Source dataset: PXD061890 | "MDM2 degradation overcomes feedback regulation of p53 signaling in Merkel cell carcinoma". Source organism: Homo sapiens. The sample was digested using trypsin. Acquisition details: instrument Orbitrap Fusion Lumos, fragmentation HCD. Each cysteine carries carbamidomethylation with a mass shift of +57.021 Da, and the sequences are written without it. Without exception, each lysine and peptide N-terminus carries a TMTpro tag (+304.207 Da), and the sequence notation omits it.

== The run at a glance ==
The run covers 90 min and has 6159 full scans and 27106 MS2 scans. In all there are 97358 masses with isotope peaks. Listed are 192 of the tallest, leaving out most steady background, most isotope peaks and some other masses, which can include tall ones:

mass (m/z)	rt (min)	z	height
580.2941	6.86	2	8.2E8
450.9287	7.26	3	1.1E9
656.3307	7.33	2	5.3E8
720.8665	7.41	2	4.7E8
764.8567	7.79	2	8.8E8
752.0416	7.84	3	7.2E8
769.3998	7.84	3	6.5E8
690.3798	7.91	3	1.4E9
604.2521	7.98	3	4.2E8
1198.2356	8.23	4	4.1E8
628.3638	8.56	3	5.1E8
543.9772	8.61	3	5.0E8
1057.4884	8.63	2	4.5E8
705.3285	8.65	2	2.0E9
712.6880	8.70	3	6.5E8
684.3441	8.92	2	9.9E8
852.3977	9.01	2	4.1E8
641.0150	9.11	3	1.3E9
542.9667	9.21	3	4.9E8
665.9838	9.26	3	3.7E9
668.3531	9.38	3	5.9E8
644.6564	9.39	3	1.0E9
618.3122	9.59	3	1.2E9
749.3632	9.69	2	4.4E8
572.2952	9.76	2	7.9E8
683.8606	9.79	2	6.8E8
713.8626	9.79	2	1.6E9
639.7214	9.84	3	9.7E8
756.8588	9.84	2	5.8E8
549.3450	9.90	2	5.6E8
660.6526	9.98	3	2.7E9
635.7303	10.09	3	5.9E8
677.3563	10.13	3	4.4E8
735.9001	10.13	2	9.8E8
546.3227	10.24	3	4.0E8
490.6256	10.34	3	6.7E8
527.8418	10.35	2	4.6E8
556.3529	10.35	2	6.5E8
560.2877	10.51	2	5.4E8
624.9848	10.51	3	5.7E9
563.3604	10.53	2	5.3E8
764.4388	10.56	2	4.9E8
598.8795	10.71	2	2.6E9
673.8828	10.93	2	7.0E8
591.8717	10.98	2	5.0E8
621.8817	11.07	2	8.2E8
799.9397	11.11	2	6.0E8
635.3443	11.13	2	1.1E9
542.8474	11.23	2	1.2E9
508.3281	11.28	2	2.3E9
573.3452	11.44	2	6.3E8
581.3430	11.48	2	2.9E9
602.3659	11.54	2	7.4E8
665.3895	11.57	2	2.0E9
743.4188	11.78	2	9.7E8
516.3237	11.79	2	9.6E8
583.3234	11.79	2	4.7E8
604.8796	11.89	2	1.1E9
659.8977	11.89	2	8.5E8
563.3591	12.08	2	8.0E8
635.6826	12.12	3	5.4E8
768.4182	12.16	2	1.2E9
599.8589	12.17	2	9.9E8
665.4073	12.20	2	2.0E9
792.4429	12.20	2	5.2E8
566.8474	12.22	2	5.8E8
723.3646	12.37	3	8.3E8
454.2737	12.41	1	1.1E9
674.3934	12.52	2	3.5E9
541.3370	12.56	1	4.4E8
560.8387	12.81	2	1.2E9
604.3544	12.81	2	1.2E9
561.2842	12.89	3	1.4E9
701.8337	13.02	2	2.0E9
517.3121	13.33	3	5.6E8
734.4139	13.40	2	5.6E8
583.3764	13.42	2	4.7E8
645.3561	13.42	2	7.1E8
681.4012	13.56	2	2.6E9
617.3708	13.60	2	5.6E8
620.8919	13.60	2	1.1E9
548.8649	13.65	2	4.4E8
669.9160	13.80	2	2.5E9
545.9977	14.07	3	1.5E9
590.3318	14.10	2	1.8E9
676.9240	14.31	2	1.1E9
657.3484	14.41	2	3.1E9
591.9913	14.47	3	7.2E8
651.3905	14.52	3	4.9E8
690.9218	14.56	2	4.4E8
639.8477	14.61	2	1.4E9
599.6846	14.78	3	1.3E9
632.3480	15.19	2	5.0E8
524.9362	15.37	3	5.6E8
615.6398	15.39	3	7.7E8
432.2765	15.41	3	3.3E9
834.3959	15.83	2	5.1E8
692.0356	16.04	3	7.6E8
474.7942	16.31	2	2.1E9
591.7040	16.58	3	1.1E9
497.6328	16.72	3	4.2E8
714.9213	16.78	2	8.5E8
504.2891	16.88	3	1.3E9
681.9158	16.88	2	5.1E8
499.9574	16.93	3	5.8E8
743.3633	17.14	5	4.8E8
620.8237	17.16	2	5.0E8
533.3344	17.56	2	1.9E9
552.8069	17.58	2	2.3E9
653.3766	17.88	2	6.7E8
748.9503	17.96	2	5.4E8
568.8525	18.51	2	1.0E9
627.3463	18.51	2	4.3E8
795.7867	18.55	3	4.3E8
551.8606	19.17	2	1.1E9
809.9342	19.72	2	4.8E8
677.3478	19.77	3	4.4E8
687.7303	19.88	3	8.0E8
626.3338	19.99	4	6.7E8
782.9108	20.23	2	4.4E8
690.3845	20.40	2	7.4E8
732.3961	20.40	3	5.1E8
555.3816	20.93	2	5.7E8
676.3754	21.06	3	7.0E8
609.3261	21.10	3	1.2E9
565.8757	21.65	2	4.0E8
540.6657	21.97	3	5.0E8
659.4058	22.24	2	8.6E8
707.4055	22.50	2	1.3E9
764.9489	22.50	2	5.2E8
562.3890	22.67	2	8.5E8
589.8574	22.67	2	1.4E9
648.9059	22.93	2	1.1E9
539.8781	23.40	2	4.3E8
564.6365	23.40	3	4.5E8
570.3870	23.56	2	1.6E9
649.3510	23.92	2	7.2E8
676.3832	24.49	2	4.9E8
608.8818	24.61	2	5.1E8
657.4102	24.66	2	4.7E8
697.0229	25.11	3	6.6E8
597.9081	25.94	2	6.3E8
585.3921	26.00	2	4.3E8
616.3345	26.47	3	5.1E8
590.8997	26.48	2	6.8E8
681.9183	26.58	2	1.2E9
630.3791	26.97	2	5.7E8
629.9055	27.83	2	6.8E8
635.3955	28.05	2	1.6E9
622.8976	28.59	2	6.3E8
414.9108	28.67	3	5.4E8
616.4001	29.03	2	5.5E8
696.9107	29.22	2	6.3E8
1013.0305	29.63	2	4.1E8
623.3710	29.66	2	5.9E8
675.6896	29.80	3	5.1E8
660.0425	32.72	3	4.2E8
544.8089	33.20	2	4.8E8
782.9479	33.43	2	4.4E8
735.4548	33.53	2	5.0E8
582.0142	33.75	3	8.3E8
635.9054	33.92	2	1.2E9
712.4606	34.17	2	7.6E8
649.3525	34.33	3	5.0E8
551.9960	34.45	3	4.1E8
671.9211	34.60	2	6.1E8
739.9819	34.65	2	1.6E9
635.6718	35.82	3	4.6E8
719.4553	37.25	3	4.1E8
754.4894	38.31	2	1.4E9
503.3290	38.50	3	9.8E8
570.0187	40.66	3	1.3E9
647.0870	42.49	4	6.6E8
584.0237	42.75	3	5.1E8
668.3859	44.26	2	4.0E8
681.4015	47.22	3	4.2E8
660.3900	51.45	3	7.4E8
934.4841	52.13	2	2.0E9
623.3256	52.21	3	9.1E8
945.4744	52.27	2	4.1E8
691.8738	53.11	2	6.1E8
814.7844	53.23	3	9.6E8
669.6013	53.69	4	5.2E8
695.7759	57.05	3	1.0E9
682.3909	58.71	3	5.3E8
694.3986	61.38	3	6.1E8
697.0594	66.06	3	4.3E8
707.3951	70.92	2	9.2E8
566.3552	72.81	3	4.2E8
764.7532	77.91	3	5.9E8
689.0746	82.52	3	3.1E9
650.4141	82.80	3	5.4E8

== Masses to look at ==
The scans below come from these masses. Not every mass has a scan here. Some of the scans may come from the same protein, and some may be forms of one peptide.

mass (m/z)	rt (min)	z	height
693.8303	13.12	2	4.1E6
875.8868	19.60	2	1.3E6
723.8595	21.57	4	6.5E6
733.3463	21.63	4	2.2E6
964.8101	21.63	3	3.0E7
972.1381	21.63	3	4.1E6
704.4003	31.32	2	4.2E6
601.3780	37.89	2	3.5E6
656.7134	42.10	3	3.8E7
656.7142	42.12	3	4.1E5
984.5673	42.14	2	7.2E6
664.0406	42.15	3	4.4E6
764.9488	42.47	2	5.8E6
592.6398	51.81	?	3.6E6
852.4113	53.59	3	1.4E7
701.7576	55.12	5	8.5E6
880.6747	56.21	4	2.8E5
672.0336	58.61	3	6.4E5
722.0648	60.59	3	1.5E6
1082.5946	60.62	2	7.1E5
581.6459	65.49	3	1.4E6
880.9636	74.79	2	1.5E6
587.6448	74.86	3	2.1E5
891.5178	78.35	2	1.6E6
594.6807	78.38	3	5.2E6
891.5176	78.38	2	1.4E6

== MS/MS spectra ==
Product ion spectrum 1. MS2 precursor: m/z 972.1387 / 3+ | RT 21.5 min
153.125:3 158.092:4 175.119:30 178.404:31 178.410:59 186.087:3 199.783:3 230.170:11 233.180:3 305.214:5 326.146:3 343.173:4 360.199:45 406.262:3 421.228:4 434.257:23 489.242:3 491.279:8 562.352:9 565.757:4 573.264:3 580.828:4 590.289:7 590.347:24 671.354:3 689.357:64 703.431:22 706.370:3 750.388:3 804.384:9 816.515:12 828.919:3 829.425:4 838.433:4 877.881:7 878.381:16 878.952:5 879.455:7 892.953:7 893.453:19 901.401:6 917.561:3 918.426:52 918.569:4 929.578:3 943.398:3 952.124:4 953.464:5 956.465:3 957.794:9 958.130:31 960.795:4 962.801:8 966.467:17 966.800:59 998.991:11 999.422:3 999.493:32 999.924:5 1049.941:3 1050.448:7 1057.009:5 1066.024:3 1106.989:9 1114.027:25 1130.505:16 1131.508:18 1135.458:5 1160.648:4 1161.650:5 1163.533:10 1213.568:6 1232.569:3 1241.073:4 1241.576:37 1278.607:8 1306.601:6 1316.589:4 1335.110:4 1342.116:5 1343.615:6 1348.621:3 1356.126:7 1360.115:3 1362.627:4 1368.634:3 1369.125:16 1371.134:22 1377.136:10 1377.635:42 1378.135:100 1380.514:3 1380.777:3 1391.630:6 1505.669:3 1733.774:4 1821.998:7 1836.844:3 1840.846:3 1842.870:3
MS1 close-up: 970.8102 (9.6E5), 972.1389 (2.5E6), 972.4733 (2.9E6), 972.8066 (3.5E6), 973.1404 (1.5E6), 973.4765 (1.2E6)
Call: unknown

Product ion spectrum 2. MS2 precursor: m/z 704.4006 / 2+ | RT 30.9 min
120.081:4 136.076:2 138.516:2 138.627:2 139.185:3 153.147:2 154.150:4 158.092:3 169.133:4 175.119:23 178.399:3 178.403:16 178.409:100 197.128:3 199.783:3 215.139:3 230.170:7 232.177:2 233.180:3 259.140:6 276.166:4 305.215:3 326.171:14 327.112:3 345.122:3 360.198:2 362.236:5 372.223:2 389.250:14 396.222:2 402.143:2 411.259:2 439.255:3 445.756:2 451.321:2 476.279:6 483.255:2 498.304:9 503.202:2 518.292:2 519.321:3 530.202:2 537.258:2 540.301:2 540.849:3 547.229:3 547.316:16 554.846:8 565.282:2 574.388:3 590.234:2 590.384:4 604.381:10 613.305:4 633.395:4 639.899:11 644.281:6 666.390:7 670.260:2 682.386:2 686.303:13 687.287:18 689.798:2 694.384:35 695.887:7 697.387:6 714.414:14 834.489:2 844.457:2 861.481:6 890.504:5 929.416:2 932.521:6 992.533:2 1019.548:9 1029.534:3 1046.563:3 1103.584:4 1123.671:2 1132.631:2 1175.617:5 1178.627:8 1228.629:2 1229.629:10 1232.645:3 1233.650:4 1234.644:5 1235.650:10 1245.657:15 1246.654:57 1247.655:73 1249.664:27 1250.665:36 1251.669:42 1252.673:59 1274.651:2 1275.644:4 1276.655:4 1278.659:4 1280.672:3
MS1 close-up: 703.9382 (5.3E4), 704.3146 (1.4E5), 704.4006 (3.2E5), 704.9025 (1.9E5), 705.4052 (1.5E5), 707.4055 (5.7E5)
Call: GNAFPVEITR (confident, 99%)
Matched peaks: [(120.08, "imm(F)"), (158.09, "y1-NH3"), (175.12, "y1"), (259.14, "y2-NH3"), (276.17, "y2"), (305.22, "cleaved tag"), (326.17, "int(PVE)"), (362.24, "b1"), (372.22, "y3-NH3"), (389.25, "y3"), (439.26, "int(PVEI)"), (476.28, "b2"), (518.29, "y4"), (519.32, "a3"), (540.30, "int(PVEIT)"), (547.32, "b3"), (666.39, "a4"), (694.38, "b4"), (695.89, "prec-NH3 2+"), (697.39, "y6-NH3"), (714.41, "y6"), (844.46, "y7-NH3"), (861.48, "y7"), (890.50, "b6"), (932.52, "y8"), (1019.55, "b7"), (1029.53, "y9-NH3"), (1046.56, "y9"), (1132.63, "b8")]

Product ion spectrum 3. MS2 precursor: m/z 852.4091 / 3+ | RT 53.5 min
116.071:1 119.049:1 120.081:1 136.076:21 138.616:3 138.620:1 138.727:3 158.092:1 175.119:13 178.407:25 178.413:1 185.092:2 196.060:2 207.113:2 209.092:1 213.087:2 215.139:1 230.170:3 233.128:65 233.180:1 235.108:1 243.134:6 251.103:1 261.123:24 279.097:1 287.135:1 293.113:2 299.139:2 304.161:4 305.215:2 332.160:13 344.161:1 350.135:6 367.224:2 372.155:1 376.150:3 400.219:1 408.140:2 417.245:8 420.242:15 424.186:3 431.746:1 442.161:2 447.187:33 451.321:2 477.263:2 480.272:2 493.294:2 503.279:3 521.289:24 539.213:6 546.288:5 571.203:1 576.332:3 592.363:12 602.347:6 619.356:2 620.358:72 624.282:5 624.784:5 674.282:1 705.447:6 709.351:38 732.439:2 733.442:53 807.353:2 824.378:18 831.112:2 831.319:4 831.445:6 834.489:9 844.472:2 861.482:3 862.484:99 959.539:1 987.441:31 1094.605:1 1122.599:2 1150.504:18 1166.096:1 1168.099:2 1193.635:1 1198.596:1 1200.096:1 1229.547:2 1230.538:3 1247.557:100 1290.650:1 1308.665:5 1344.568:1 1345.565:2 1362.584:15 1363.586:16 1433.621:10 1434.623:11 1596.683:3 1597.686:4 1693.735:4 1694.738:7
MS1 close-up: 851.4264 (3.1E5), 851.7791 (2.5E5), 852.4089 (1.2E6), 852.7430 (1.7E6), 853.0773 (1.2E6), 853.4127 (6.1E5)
Call: DTVLEPYADPYYDYEIER (confident, 99%)
Matched peaks: [(136.08, "imm(Y)"), (158.09, "y1-NH3"), (175.12, "y1"), (185.09, "int(DP-CO)"), (207.11, "int(YA-CO)"), (213.09, "int(DP)"), (215.14, "int(LE-CO)"), (233.13, "int(PY-CO)"), (235.11, "int(YA)"), (243.13, "int(LE)"), (251.10, "int(YD-CO)"), (261.12, "int(PY)"), (279.10, "int(YD)"), (287.14, "y2-NH3"), (293.11, "int(YE)"), (304.16, "y2"), (305.22, "cleaved tag"), (332.16, "int(PYA)"), (350.14, "int(YAD)"), (376.15, "int(DPY)"), (400.22, "y3-NH3"), (408.14, "int(DYE)"), (417.25, "y3"), (420.24, "b1"), (424.19, "int(PYY)"), (442.16, "int(YYD)"), (447.19, "int(PYAD)"), (493.29, "a2"), (503.28, "b2-H2O"), (521.29, "b2"), (539.21, "int(DPYY)"), (546.29, "y4"), (571.20, "int(YDYE)"), (592.36, "a3"), (602.35, "b3-H2O"), (620.36, "b3"), (624.28, "y9 2+"), (624.78, "y9 2+ 13C"), (705.45, "a4"), (709.35, "y5"), (733.44, "b4"), (807.35, "y6-NH3"), (824.38, "y6"), (831.32, "int(PYYDYE)"), (834.49, "a5"), (844.47, "b5-H2O"), (862.48, "b5"), (959.54, "b6"), (987.44, "y7"), (1094.61, "a7"), (1122.60, "b7"), (1150.50, "y8"), (1193.64, "b8"), (1229.55, "y9-H2O"), (1230.54, "y9-NH3"), (1247.56, "y9"), (1290.65, "b9-H2O"), (1308.67, "b9"), (1344.57, "y10-H2O"), (1345.57, "y10-NH3"), (1362.58, "y10"), (1363.59, "y10 13C"), (1433.62, "y11"), (1434.62, "y11 13C"), (1596.68, "y12"), (1597.69, "y12 13C"), (1693.74, "y13"), (1694.74, "y13 13C")]

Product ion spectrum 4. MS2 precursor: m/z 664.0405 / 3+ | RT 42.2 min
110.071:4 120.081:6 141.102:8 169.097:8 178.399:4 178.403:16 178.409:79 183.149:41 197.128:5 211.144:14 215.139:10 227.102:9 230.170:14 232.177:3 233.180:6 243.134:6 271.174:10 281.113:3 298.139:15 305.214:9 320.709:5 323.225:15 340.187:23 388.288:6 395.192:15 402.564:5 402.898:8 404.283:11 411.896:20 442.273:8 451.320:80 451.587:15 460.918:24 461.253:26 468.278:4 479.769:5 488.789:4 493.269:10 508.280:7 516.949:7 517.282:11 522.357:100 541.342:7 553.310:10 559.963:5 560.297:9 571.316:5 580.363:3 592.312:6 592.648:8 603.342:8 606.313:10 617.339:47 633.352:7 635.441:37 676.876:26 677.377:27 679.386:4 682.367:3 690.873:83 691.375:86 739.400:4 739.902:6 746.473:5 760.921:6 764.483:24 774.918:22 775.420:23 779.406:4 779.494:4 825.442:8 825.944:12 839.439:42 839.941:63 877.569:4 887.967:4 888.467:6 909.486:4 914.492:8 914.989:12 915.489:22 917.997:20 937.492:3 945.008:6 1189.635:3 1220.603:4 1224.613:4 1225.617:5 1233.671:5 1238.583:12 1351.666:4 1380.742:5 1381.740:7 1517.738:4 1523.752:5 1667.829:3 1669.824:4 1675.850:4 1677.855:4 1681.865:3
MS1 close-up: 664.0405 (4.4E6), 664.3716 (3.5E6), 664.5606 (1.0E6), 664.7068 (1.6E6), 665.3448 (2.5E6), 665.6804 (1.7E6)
Call: unassigned

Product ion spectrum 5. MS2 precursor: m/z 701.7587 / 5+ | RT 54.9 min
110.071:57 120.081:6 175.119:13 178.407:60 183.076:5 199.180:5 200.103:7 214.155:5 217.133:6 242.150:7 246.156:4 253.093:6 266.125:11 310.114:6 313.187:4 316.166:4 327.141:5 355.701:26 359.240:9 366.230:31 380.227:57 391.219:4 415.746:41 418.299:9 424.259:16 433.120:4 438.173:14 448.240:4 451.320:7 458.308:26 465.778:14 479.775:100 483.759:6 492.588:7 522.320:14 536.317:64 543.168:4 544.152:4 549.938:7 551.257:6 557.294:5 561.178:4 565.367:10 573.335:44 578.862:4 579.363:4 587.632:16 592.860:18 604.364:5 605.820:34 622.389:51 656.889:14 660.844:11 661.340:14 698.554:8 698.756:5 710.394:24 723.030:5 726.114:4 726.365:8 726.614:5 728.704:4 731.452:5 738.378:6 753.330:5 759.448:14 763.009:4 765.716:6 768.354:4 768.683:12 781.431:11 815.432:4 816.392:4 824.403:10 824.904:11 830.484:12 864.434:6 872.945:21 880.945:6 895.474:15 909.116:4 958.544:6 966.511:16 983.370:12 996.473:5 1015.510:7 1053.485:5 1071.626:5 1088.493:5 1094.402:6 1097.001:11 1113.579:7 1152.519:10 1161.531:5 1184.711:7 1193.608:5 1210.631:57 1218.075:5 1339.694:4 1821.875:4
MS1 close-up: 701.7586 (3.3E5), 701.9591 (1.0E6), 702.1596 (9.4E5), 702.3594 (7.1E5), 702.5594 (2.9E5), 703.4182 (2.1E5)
Call: LFGHAQLIQSDDDIGDHQPFANAHDVLAR (confident, 99%)
Matched peaks: [(110.07, "imm(H)"), (120.08, "imm(F)"), (175.12, "y1"), (200.10, "int(AQ)"), (214.16, "int(QL-CO)"), (242.15, "int(QL)"), (246.16, "y2"), (253.09, "int(DH)"), (266.13, "int(HQ)"), (310.11, "int(GDH)"), (313.19, "int(AQL)"), (316.17, "int(PFA)"), (355.70, "y6 2+"), (359.24, "y3"), (380.23, "b4 2+"), (391.22, "y7 2+"), (415.75, "b5 2+"), (418.30, "b1"), (433.12, "int(SDDD)"), (438.17, "int(GDHQ)"), (448.24, "y8 2+"), (458.31, "y4"), (479.78, "b6 2+"), (483.76, "y9 2+"), (492.59, "y13 3+"), (536.32, "b7 2+"), (549.94, "y15 3+"), (557.29, "y10 2+"), (565.37, "b2"), (573.34, "y5"), (587.63, "y16 3+"), (592.86, "b8 2+"), (605.82, "y11 2+"), (622.39, "b3"), (656.89, "b9 2+"), (660.84, "y12-H2O 2+"), (661.34, "y12-NH3 2+"), (710.39, "y6"), (723.03, "b17 3+"), (731.45, "a4"), (738.38, "y13 2+"), (759.45, "b4"), (765.72, "b18 3+"), (781.43, "y7"), (815.43, "b12 2+"), (824.40, "y15 2+"), (824.90, "y15 2+ 13C"), (830.48, "b5"), (864.43, "b13-NH3 2+"), (872.95, "b13 2+"), (880.95, "y16 2+"), (895.47, "y8"), (958.54, "b6"), (966.51, "y9"), (1015.51, "b16 2+"), (1053.49, "y19 2+"), (1071.63, "b7"), (1088.49, "y20-NH3 2+"), (1097.00, "y20 2+"), (1113.58, "y10"), (1152.52, "y21-NH3 2+"), (1184.71, "b8"), (1193.61, "y11-NH3"), (1210.63, "y11")]

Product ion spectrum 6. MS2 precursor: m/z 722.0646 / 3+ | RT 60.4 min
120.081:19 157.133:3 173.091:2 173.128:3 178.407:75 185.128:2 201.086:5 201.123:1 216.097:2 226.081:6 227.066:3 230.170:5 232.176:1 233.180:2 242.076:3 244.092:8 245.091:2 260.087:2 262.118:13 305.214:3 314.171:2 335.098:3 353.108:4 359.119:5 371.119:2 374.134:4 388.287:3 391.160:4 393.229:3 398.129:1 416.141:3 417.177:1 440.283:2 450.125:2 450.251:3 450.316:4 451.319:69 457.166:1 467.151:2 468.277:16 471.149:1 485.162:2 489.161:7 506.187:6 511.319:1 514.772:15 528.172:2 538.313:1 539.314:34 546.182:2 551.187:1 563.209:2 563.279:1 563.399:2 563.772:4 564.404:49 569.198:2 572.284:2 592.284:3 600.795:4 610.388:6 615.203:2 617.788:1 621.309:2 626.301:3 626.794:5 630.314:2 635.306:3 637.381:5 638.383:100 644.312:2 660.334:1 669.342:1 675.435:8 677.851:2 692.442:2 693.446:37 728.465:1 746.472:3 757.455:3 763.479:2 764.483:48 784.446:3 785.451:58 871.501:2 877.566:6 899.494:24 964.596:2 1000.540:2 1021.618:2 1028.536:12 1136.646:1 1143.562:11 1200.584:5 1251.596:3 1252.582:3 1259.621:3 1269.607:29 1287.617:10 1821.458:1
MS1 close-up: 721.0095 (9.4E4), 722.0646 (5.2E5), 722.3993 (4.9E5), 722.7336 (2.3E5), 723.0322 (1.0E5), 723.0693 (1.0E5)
Call: YAVFNEDGSLAELK (confident, 99%)
Matched peaks: [(120.08, "imm(F)"), (157.13, "int(LA-CO)"), (173.09, "int(AE-CO)"), (173.13, "int(SL-CO)"), (185.13, "int(LA)"), (201.09, "int(AE)"), (201.12, "int(SL)"), (216.10, "int(NE-CO)"), (226.08, "int(NE-H2O)"), (242.08, "int(DGS-H2O)"), (244.09, "int(NE)"), (260.09, "int(DGS)"), (262.12, "int(FN)"), (305.21, "cleaved tag"), (314.17, "int(LAE)"), (359.12, "int(NED)"), (391.16, "int(FNE)"), (416.14, "int(NEDG)"), (440.28, "a1"), (451.32, "y1"), (468.28, "b1"), (506.19, "int(FNED)"), (511.32, "y7 2+"), (539.31, "b2"), (564.40, "y2"), (610.39, "a3"), (638.38, "b3"), (675.44, "y3-H2O"), (693.45, "y3"), (746.47, "y4-H2O"), (757.46, "a4"), (764.48, "y4"), (785.45, "b4"), (871.50, "a5"), (877.57, "y5"), (899.49, "b5"), (964.60, "y6"), (1000.54, "a6"), (1021.62, "y7"), (1028.54, "b6"), (1136.65, "y8"), (1143.56, "b7"), (1200.58, "b8"), (1259.62, "a9"), (1269.61, "b9-H2O"), (1287.62, "b9")]

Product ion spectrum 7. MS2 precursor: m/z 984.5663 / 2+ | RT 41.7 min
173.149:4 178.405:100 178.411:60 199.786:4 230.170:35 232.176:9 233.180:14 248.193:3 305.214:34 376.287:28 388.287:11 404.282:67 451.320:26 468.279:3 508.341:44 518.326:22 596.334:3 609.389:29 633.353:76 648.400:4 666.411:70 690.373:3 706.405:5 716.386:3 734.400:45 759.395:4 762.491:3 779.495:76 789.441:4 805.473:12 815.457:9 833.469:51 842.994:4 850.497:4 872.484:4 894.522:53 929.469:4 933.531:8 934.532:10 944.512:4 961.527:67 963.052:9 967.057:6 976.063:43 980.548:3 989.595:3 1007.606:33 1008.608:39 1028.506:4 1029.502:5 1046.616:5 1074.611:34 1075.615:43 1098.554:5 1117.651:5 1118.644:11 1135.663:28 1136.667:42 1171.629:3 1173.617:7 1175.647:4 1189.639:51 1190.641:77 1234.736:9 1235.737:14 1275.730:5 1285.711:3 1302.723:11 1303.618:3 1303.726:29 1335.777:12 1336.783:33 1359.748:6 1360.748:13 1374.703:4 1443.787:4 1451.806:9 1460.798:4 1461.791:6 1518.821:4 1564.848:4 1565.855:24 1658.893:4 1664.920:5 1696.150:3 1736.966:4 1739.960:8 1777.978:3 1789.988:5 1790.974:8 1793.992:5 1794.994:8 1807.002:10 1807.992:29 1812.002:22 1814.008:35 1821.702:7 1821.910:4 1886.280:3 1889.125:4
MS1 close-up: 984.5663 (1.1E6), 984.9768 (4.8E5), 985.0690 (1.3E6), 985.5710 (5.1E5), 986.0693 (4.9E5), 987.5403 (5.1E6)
Call: VNDTVQIDLGTGK (confident, 99%)
Matched peaks: [(305.21, "cleaved tag"), (376.29, "a1"), (404.28, "b1"), (451.32, "y1"), (508.34, "y2"), (518.33, "b2"), (609.39, "y3"), (633.35, "b3"), (648.40, "y4-H2O"), (666.41, "y4"), (706.41, "a4"), (716.39, "b4-H2O"), (734.40, "b4"), (779.50, "y5"), (805.47, "a5"), (815.46, "b5-H2O"), (833.47, "b5"), (894.52, "y6"), (933.53, "a6"), (934.53, "a6 13C"), (961.53, "b6"), (989.60, "y7-H2O"), (1007.61, "y7"), (1008.61, "y7 13C"), (1046.62, "a7"), (1074.61, "b7"), (1075.62, "b7 13C"), (1117.65, "y8-H2O"), (1118.64, "y8-NH3"), (1135.66, "y8"), (1171.63, "b8-H2O"), (1189.64, "b8"), (1234.74, "y9"), (1302.72, "b9"), (1335.78, "y10"), (1359.75, "b10"), (1460.80, "b11"), (1461.79, "b11 13C"), (1564.85, "y12")]

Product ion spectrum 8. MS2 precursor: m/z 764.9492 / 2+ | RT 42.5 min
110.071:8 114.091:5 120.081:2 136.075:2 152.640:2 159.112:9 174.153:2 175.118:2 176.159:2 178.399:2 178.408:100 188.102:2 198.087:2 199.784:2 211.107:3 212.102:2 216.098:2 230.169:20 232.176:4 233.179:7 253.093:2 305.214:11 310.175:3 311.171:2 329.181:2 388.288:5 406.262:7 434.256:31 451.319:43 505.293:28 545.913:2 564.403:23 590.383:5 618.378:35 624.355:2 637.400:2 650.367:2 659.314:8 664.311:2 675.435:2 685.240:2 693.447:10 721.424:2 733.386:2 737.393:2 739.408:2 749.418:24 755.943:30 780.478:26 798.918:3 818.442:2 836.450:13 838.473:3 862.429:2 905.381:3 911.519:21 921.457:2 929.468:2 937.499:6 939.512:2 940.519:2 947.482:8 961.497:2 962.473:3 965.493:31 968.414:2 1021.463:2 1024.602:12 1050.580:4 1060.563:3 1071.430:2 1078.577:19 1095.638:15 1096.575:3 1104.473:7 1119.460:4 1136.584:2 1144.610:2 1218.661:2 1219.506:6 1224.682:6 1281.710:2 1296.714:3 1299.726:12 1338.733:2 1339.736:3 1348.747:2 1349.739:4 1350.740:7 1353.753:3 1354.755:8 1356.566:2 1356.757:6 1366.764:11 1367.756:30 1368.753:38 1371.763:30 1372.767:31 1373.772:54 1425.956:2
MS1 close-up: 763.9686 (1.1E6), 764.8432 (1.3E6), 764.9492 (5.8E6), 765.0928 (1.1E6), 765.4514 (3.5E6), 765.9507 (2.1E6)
Call: EALMSELK (confident, 99%)
Matched peaks: [(305.21, "cleaved tag"), (406.26, "a1"), (434.26, "b1"), (451.32, "y1"), (505.29, "b2"), (564.40, "y2"), (590.38, "a3"), (618.38, "b3"), (675.44, "y3-H2O"), (693.45, "y3"), (721.42, "a4"), (749.42, "b4"), (755.94, "prec-H2O 2+"), (780.48, "y4"), (818.44, "b5-H2O"), (836.45, "b5"), (911.52, "y5"), (937.50, "a6"), (947.48, "b6-H2O"), (965.49, "b6"), (1024.60, "y6"), (1050.58, "a7"), (1060.56, "b7-H2O"), (1078.58, "b7"), (1095.64, "y7")]

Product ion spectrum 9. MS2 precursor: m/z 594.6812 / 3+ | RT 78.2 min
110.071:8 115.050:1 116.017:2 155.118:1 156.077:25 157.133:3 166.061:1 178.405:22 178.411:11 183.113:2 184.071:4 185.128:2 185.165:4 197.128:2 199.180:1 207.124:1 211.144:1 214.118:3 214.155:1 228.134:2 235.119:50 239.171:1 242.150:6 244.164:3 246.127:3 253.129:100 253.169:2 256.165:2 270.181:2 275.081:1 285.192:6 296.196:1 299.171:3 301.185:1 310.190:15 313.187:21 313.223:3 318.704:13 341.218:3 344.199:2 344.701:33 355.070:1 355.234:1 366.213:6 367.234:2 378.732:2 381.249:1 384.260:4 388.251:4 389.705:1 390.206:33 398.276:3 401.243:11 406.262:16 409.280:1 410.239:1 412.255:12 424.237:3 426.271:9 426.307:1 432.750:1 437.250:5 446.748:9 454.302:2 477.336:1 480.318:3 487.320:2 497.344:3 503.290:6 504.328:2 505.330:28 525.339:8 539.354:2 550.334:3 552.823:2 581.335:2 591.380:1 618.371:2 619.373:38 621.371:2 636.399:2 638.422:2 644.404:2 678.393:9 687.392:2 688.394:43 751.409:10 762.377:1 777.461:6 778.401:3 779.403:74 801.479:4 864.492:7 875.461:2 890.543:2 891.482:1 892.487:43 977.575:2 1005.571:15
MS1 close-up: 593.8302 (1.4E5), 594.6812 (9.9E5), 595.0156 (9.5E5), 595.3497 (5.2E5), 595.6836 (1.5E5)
Call: TVNCLLVGAIAIPH (confident, 99%)
Matched peaks: [(110.07, "imm(H)"), (156.08, "y1"), (157.13, "int(AI-CO)"), (185.13, "int(AI)"), (211.14, "int(IP)"), (214.12, "int(VN)"), (228.13, "int(VGA)"), (235.12, "y2-H2O"), (242.15, "int(GAI)"), (253.13, "y2"), (256.17, "int(AIA)"), (270.18, "int(LVG)"), (275.08, "int(NC)"), (313.19, "int(GAIA)"), (341.22, "int(LVGA)"), (366.21, "y3"), (406.26, "b1"), (437.25, "y4"), (477.34, "a2"), (487.32, "b2-H2O"), (505.33, "b2"), (550.33, "y5"), (591.38, "a3"), (619.37, "b3"), (621.37, "y6"), (678.39, "y7"), (751.41, "a4"), (762.38, "b4-NH3"), (777.46, "y8"), (779.40, "b4"), (864.49, "a5"), (875.46, "b5-NH3"), (890.54, "y9"), (892.49, "b5"), (977.58, "a6"), (1005.57, "b6")]

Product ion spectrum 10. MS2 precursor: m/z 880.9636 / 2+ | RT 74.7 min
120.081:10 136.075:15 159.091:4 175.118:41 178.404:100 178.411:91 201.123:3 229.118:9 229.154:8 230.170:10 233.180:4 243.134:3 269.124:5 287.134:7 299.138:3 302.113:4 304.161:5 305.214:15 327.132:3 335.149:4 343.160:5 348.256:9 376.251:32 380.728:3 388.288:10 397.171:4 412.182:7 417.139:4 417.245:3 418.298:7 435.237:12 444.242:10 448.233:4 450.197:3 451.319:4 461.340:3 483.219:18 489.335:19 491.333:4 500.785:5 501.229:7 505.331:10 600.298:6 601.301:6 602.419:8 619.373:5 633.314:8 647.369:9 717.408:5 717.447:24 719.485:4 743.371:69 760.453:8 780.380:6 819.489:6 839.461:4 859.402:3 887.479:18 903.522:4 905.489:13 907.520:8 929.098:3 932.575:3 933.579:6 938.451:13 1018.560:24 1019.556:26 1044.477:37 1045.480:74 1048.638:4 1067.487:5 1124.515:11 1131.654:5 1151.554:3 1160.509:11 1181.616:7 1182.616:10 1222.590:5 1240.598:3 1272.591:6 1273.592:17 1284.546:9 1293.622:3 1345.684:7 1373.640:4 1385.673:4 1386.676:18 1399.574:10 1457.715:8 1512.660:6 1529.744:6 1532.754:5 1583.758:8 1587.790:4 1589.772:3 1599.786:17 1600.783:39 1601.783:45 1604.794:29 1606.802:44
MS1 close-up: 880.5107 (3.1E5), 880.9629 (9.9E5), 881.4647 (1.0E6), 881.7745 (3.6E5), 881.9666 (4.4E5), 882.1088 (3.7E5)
Call: AILDWDYYIER (confident, 99%)
Matched peaks: [(136.08, "imm(Y)"), (159.09, "imm(W)"), (175.12, "y1"), (287.13, "y2-NH3"), (304.16, "y2"), (305.21, "cleaved tag"), (348.26, "a1"), (376.25, "b1"), (417.14, "int(DWD)"), (417.25, "y3"), (461.34, "a2"), (489.34, "b2"), (602.42, "b3"), (717.45, "b4"), (743.37, "y5"), (903.52, "b5"), (1018.56, "b6"), (1019.56, "b6 13C"), (1044.48, "y7"), (1181.62, "b7"), (1272.59, "y9"), (1385.67, "y10")]

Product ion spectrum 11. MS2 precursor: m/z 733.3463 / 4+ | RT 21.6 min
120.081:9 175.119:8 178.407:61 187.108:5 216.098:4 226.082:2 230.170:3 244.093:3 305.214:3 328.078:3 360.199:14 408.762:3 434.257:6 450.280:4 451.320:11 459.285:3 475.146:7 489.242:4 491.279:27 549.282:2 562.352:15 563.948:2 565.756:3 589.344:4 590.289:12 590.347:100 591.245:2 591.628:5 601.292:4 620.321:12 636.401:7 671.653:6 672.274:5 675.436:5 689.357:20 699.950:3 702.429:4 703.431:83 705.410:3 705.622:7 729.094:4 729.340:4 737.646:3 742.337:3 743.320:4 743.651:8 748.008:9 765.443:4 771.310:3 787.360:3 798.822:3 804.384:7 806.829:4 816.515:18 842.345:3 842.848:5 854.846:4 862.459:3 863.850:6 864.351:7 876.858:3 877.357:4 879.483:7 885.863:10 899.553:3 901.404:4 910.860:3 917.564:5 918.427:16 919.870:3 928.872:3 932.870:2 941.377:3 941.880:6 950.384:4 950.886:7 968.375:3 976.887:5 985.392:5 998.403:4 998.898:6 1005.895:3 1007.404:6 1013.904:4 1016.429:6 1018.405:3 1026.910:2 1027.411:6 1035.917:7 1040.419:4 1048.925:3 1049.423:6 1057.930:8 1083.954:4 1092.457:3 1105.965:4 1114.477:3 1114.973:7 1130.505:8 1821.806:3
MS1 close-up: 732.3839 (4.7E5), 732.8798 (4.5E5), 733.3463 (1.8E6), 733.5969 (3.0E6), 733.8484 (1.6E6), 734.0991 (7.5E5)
Call: no peptide assigned

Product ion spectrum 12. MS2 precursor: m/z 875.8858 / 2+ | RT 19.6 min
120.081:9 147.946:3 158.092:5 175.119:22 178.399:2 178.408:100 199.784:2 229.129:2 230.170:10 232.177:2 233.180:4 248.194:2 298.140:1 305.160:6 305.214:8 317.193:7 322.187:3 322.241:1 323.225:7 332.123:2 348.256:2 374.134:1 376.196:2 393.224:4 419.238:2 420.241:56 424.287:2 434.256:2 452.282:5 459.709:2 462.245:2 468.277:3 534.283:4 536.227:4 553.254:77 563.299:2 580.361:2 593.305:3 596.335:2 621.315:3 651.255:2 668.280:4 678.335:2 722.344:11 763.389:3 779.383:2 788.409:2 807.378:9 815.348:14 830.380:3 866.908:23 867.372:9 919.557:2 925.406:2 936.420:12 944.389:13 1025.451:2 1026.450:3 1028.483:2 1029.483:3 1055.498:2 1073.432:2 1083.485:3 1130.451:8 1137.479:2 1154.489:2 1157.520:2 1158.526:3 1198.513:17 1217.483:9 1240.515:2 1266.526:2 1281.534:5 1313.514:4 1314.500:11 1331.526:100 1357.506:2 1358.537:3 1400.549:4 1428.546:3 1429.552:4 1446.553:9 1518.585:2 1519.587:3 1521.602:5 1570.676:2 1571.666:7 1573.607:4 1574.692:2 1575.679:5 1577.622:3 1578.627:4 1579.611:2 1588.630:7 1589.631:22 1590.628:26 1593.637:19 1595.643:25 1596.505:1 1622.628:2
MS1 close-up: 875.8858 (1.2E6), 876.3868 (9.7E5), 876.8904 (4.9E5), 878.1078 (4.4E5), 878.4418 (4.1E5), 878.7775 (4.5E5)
Call: N[Deamidated]NSGEEFDCAFR (confident, 99%)
Matched peaks: [(120.08, "imm(F)"), (158.09, "y1-NH3"), (175.12, "y1"), (305.16, "y2-NH3"), (305.21, "cleaved tag"), (322.19, "y2"), (376.20, "y3-NH3"), (393.22, "y3"), (420.24, "b1"), (534.28, "b2"), (536.23, "y4-NH3"), (553.25, "y4"), (621.32, "b3"), (651.26, "y5-NH3"), (668.28, "y5"), (678.34, "b4"), (779.38, "a5"), (807.38, "b5"), (815.35, "y6"), (867.37, "prec-NH3 2+"), (936.42, "b6"), (944.39, "y7"), (1055.50, "a7"), (1073.43, "y8"), (1083.49, "b7"), (1130.45, "y9"), (1198.51, "b8"), (1217.48, "y10"), (1313.51, "y11-H2O"), (1314.50, "y11-NH3"), (1331.53, "y11"), (1358.54, "b9")]

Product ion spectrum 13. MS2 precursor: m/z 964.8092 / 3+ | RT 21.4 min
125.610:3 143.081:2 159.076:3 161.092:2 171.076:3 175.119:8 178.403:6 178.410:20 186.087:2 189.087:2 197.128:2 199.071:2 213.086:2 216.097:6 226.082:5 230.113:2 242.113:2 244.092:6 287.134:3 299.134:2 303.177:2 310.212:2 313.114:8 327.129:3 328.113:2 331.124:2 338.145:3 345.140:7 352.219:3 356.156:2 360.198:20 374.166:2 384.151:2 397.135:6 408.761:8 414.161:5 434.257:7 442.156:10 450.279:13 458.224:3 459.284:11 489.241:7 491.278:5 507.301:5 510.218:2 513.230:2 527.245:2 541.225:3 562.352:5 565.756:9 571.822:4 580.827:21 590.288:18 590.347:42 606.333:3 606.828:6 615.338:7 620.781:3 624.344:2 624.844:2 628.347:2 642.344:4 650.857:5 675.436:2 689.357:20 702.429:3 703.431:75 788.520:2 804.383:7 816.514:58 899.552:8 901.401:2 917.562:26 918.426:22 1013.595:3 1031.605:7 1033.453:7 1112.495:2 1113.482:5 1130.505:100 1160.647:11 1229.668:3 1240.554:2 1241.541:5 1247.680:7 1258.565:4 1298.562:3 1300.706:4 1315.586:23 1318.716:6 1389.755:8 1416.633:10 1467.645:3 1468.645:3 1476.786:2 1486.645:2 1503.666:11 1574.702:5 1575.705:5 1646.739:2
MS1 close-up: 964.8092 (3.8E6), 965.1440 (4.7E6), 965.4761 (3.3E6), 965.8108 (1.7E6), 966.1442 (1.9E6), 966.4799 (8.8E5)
Call: EGVILTNESAASTGQPDNDVTEGQR (confident, 99%)
Matched peaks: [(143.08, "int(AA)"), (159.08, "int(SA)"), (161.09, "int(ST-CO)"), (171.08, "int(ST-H2O)"), (175.12, "y1"), (186.09, "int(GQ)"), (189.09, "int(ST)"), (213.09, "int(PD)"), (216.10, "int(TN)"), (226.08, "int(NE-H2O)"), (230.11, "int(SAA)"), (244.09, "int(NE)"), (287.13, "y5-NH3 2+"), (303.18, "y2"), (313.11, "int(NES-H2O)"), (327.13, "int(PDN)"), (331.12, "int(NES)"), (345.14, "int(TNE)"), (360.20, "y3"), (374.17, "int(STGQ)"), (434.26, "b1"), (442.16, "int(PDND)"), (458.22, "int(LTNE)"), (489.24, "y4"), (491.28, "b2"), (541.23, "int(PDNDV)"), (562.35, "a3"), (565.76, "y10 2+"), (590.29, "y5"), (590.35, "b3"), (620.78, "y11-H2O 2+"), (675.44, "a4"), (689.36, "y6"), (703.43, "b4"), (788.52, "a5"), (804.38, "y7"), (816.51, "b5"), (899.55, "b6-H2O"), (901.40, "y8-NH3"), (917.56, "b6"), (918.43, "y8"), (1013.60, "b7-H2O"), (1031.61, "b7"), (1033.45, "y9"), (1112.50, "y10-H2O"), (1113.48, "y10-NH3"), (1130.51, "y10"), (1160.65, "b8"), (1229.67, "b9-H2O"), (1240.55, "y11-H2O"), (1241.54, "y11-NH3"), (1247.68, "b9"), (1258.57, "y11"), (1298.56, "y12-NH3"), (1300.71, "b10-H2O"), (1315.59, "y12"), (1318.72, "b10"), (1389.76, "b11"), (1416.63, "y13"), (1476.79, "b12"), (1486.65, "y14-NH3"), (1503.67, "y14"), (1574.70, "y15"), (1575.71, "y15 13C")]

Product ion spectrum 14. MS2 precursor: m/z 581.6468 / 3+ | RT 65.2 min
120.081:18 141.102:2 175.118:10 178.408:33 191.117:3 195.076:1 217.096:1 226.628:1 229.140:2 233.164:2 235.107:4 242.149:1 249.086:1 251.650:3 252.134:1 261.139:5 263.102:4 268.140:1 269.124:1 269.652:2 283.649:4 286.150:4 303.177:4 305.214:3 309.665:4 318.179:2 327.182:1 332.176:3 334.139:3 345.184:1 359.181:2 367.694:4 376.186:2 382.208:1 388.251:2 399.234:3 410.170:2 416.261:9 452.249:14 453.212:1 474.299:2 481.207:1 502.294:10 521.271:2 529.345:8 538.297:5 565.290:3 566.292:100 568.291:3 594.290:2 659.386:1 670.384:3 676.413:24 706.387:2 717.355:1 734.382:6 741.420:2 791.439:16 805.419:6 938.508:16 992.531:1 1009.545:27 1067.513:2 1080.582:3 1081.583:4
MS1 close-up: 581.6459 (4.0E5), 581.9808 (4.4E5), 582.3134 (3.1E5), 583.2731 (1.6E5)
Call: M[Oxidation]NPAAFDFLLQR (confident, 99%)
Matched peaks: [(120.08, "imm(F)"), (175.12, "y1"), (235.11, "int(FD-CO)"), (242.15, "int(LQ)"), (263.10, "int(FD)"), (286.15, "y2-NH3"), (303.18, "y2"), (305.21, "cleaved tag"), (334.14, "int(AFD)"), (376.19, "int(DFL)"), (399.23, "y3-NH3"), (410.17, "int(FDF)"), (416.26, "y3"), (452.25, "b1"), (481.21, "int(AFDF)"), (502.29, "b2-CH4SO"), (529.35, "y4"), (538.30, "a2"), (566.29, "b2"), (659.39, "y5-NH3"), (670.38, "b4-CH4SO"), (676.41, "y5"), (706.39, "a4"), (717.36, "b4-NH3"), (734.38, "b4"), (741.42, "b5-CH4SO"), (791.44, "y6"), (805.42, "b5"), (938.51, "y7"), (1009.55, "y8"), (1067.51, "b7"), (1080.58, "y9"), (1081.58, "y9 13C")]

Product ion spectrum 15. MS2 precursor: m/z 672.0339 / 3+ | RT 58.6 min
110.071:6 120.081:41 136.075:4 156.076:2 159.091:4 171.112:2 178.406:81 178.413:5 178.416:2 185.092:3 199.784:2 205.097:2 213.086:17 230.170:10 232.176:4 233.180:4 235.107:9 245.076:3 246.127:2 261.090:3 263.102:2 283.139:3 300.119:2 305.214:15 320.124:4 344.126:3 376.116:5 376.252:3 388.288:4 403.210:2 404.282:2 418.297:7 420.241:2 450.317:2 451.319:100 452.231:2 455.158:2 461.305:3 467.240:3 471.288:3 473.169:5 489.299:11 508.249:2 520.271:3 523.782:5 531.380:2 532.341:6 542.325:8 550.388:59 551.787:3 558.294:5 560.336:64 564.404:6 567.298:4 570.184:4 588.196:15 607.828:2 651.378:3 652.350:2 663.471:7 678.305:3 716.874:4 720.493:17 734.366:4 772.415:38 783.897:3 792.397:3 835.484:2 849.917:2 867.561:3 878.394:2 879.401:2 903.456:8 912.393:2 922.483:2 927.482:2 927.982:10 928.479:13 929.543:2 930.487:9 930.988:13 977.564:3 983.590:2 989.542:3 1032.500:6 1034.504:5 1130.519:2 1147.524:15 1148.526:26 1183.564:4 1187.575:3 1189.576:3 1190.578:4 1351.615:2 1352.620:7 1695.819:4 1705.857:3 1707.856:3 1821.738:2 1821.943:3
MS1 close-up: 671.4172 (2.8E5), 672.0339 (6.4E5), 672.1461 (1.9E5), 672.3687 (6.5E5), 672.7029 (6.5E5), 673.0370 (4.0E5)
Call: PSAPDMEDFGLVK (confident, 99%)
Matched peaks: [(120.08, "imm(F)"), (171.11, "int(GL)"), (185.09, "int(PD-CO)"), (205.10, "int(FG)"), (213.09, "int(PD)"), (235.11, "int(DF-CO)"), (245.08, "int(ED)"), (261.09, "int(ME)"), (263.10, "int(DF)"), (305.21, "cleaved tag"), (320.12, "int(DFG)"), (344.13, "int(PDM)"), (376.12, "int(DME)"), (451.32, "y1"), (461.31, "a2"), (471.29, "b2-H2O"), (473.17, "int(PDME)"), (489.30, "b2"), (532.34, "a3"), (542.33, "b3-H2O"), (550.39, "y2"), (560.34, "b3"), (588.20, "int(PDMED)"), (663.47, "y3"), (720.49, "y4"), (772.42, "b5"), (867.56, "y5"), (903.46, "b6"), (1032.50, "b7"), (1147.52, "b8"), (1351.62, "b10")]

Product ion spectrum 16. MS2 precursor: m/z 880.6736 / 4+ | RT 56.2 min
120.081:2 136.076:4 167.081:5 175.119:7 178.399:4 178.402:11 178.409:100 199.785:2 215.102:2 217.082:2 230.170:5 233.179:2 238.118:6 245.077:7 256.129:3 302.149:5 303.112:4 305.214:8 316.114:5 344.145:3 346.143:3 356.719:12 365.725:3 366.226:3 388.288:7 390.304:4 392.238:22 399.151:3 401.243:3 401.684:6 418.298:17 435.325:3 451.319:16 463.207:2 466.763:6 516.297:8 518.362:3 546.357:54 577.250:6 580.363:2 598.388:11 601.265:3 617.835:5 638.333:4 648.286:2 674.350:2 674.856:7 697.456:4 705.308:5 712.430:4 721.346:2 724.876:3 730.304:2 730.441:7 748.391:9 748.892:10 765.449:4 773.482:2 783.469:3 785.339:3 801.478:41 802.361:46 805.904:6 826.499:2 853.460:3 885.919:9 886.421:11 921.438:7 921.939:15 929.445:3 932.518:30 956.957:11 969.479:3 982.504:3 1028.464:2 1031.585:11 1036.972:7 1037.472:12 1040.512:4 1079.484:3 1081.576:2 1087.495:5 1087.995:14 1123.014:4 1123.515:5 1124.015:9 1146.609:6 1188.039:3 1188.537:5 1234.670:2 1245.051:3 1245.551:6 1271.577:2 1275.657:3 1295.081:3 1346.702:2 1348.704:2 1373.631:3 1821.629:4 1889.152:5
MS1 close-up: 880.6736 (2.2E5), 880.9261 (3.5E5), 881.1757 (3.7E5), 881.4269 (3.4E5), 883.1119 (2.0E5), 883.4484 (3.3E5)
Call: LQPSAMVDEATCAACDFNKPGANCQR (confident, 99%)
Matched peaks: [(120.08, "imm(F)"), (175.12, "y1"), (215.10, "int(VD)"), (217.08, "int(DE-CO)"), (238.12, "int(PSA-H2O)"), (245.08, "int(DE)"), (256.13, "int(PSA)"), (303.11, "int(CAA)"), (305.21, "cleaved tag"), (316.11, "int(DEA)"), (344.15, "int(VDE)"), (346.14, "int(MVD)"), (390.30, "a1"), (401.68, "y7 2+"), (418.30, "b1"), (463.21, "y3"), (518.36, "a2"), (546.36, "b2"), (577.25, "y4"), (601.27, "int(PSAMVD)"), (617.84, "y8 2+"), (648.29, "y5"), (674.86, "y9 2+"), (705.31, "y6"), (712.43, "b4-H2O"), (730.44, "b4"), (748.39, "y10 2+"), (748.89, "y10 2+ 13C"), (773.48, "a5"), (783.47, "b5-H2O"), (785.34, "y7-NH3"), (801.48, "b5"), (802.36, "y7"), (805.90, "y11 2+"), (885.92, "y12 2+"), (886.42, "y12 2+ 13C"), (921.44, "y13 2+"), (932.52, "b6"), (956.96, "y14 2+"), (1028.46, "y15-NH3 2+"), (1031.59, "b7"), (1036.97, "y15 2+"), (1037.47, "y15 2+ 13C"), (1087.50, "y16 2+"), (1123.01, "y17 2+"), (1123.52, "y17 2+ 13C"), (1124.02, "y17 2+ 13C2"), (1146.61, "b8"), (1234.67, "y8"), (1245.05, "y19 2+"), (1245.55, "y19 2+ 13C"), (1275.66, "b9"), (1346.70, "b10"), (1348.70, "y9")]

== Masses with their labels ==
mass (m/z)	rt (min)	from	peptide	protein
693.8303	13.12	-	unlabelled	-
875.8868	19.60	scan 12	N[Deamidated]NSGEEFDCAFR	NSUN2
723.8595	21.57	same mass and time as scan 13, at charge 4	EGVILTNESAASTGQPDNDVTEGQR	NSUN2
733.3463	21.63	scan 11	unlabelled	-
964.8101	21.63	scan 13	EGVILTNESAASTGQPDNDVTEGQR	NSUN2
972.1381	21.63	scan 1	unlabelled	-
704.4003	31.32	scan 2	GNAFPVEITR	POLE
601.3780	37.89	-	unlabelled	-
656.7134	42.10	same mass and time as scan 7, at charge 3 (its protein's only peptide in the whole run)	VNDTVQIDLGTGK	RPS4Y1 (or a close relative) (rests on one peptide)
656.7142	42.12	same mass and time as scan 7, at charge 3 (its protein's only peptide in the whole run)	VNDTVQIDLGTGK	RPS4Y1 (or a close relative) (rests on one peptide)
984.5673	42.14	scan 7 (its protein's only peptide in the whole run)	VNDTVQIDLGTGK	RPS4Y1 (or a close relative) (rests on one peptide)
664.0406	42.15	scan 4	unlabelled	-
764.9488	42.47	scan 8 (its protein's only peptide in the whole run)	EALMSELK	KIT (or a close relative) (rests on one peptide)
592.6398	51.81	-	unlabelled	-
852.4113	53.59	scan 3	DTVLEPYADPYYDYEIER	ZC3H18
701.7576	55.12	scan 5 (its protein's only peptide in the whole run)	LFGHAQLIQSDDDIGDHQPFANAHDVLAR	TMEM9B (rests on one peptide)
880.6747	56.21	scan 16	LQPSAMVDEATCAACDFNKPGANCQR	POLE
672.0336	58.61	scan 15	PSAPDMEDFGLVK	POLE
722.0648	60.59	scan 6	YAVFNEDGSLAELK	POLE
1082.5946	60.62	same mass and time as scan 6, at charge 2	YAVFNEDGSLAELK	POLE
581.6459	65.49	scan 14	M[Oxidation]NPAAFDFLLQR	POLE
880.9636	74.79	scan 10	AILDWDYYIER	POLE
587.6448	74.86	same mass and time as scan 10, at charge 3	AILDWDYYIER	POLE
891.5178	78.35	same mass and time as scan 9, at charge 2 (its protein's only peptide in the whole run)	TVNCLLVGAIAIPH	NOL9 (rests on one peptide)
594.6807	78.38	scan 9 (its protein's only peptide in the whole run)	TVNCLLVGAIAIPH	NOL9 (rests on one peptide)
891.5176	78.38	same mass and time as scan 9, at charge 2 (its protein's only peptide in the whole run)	TVNCLLVGAIAIPH	NOL9 (rests on one peptide)

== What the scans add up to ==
- Scans 2, 6, 10, 14, 15 and 16: 6 peptides of DNA polymerase epsilon catalytic subunit A (POLE, Q07864). These scans cover residues 250-259, 562-573, 640-665, 956-969, 1126-1136 and 1207-1219 of its 2286 residues.
- Scans 12 and 13: 2 peptides of RNA cytosine C(5)-methyltransferase NSUN2 (NSUN2, Q08J23). These scans cover residues 591-602 and 713-737 of its 767 residues.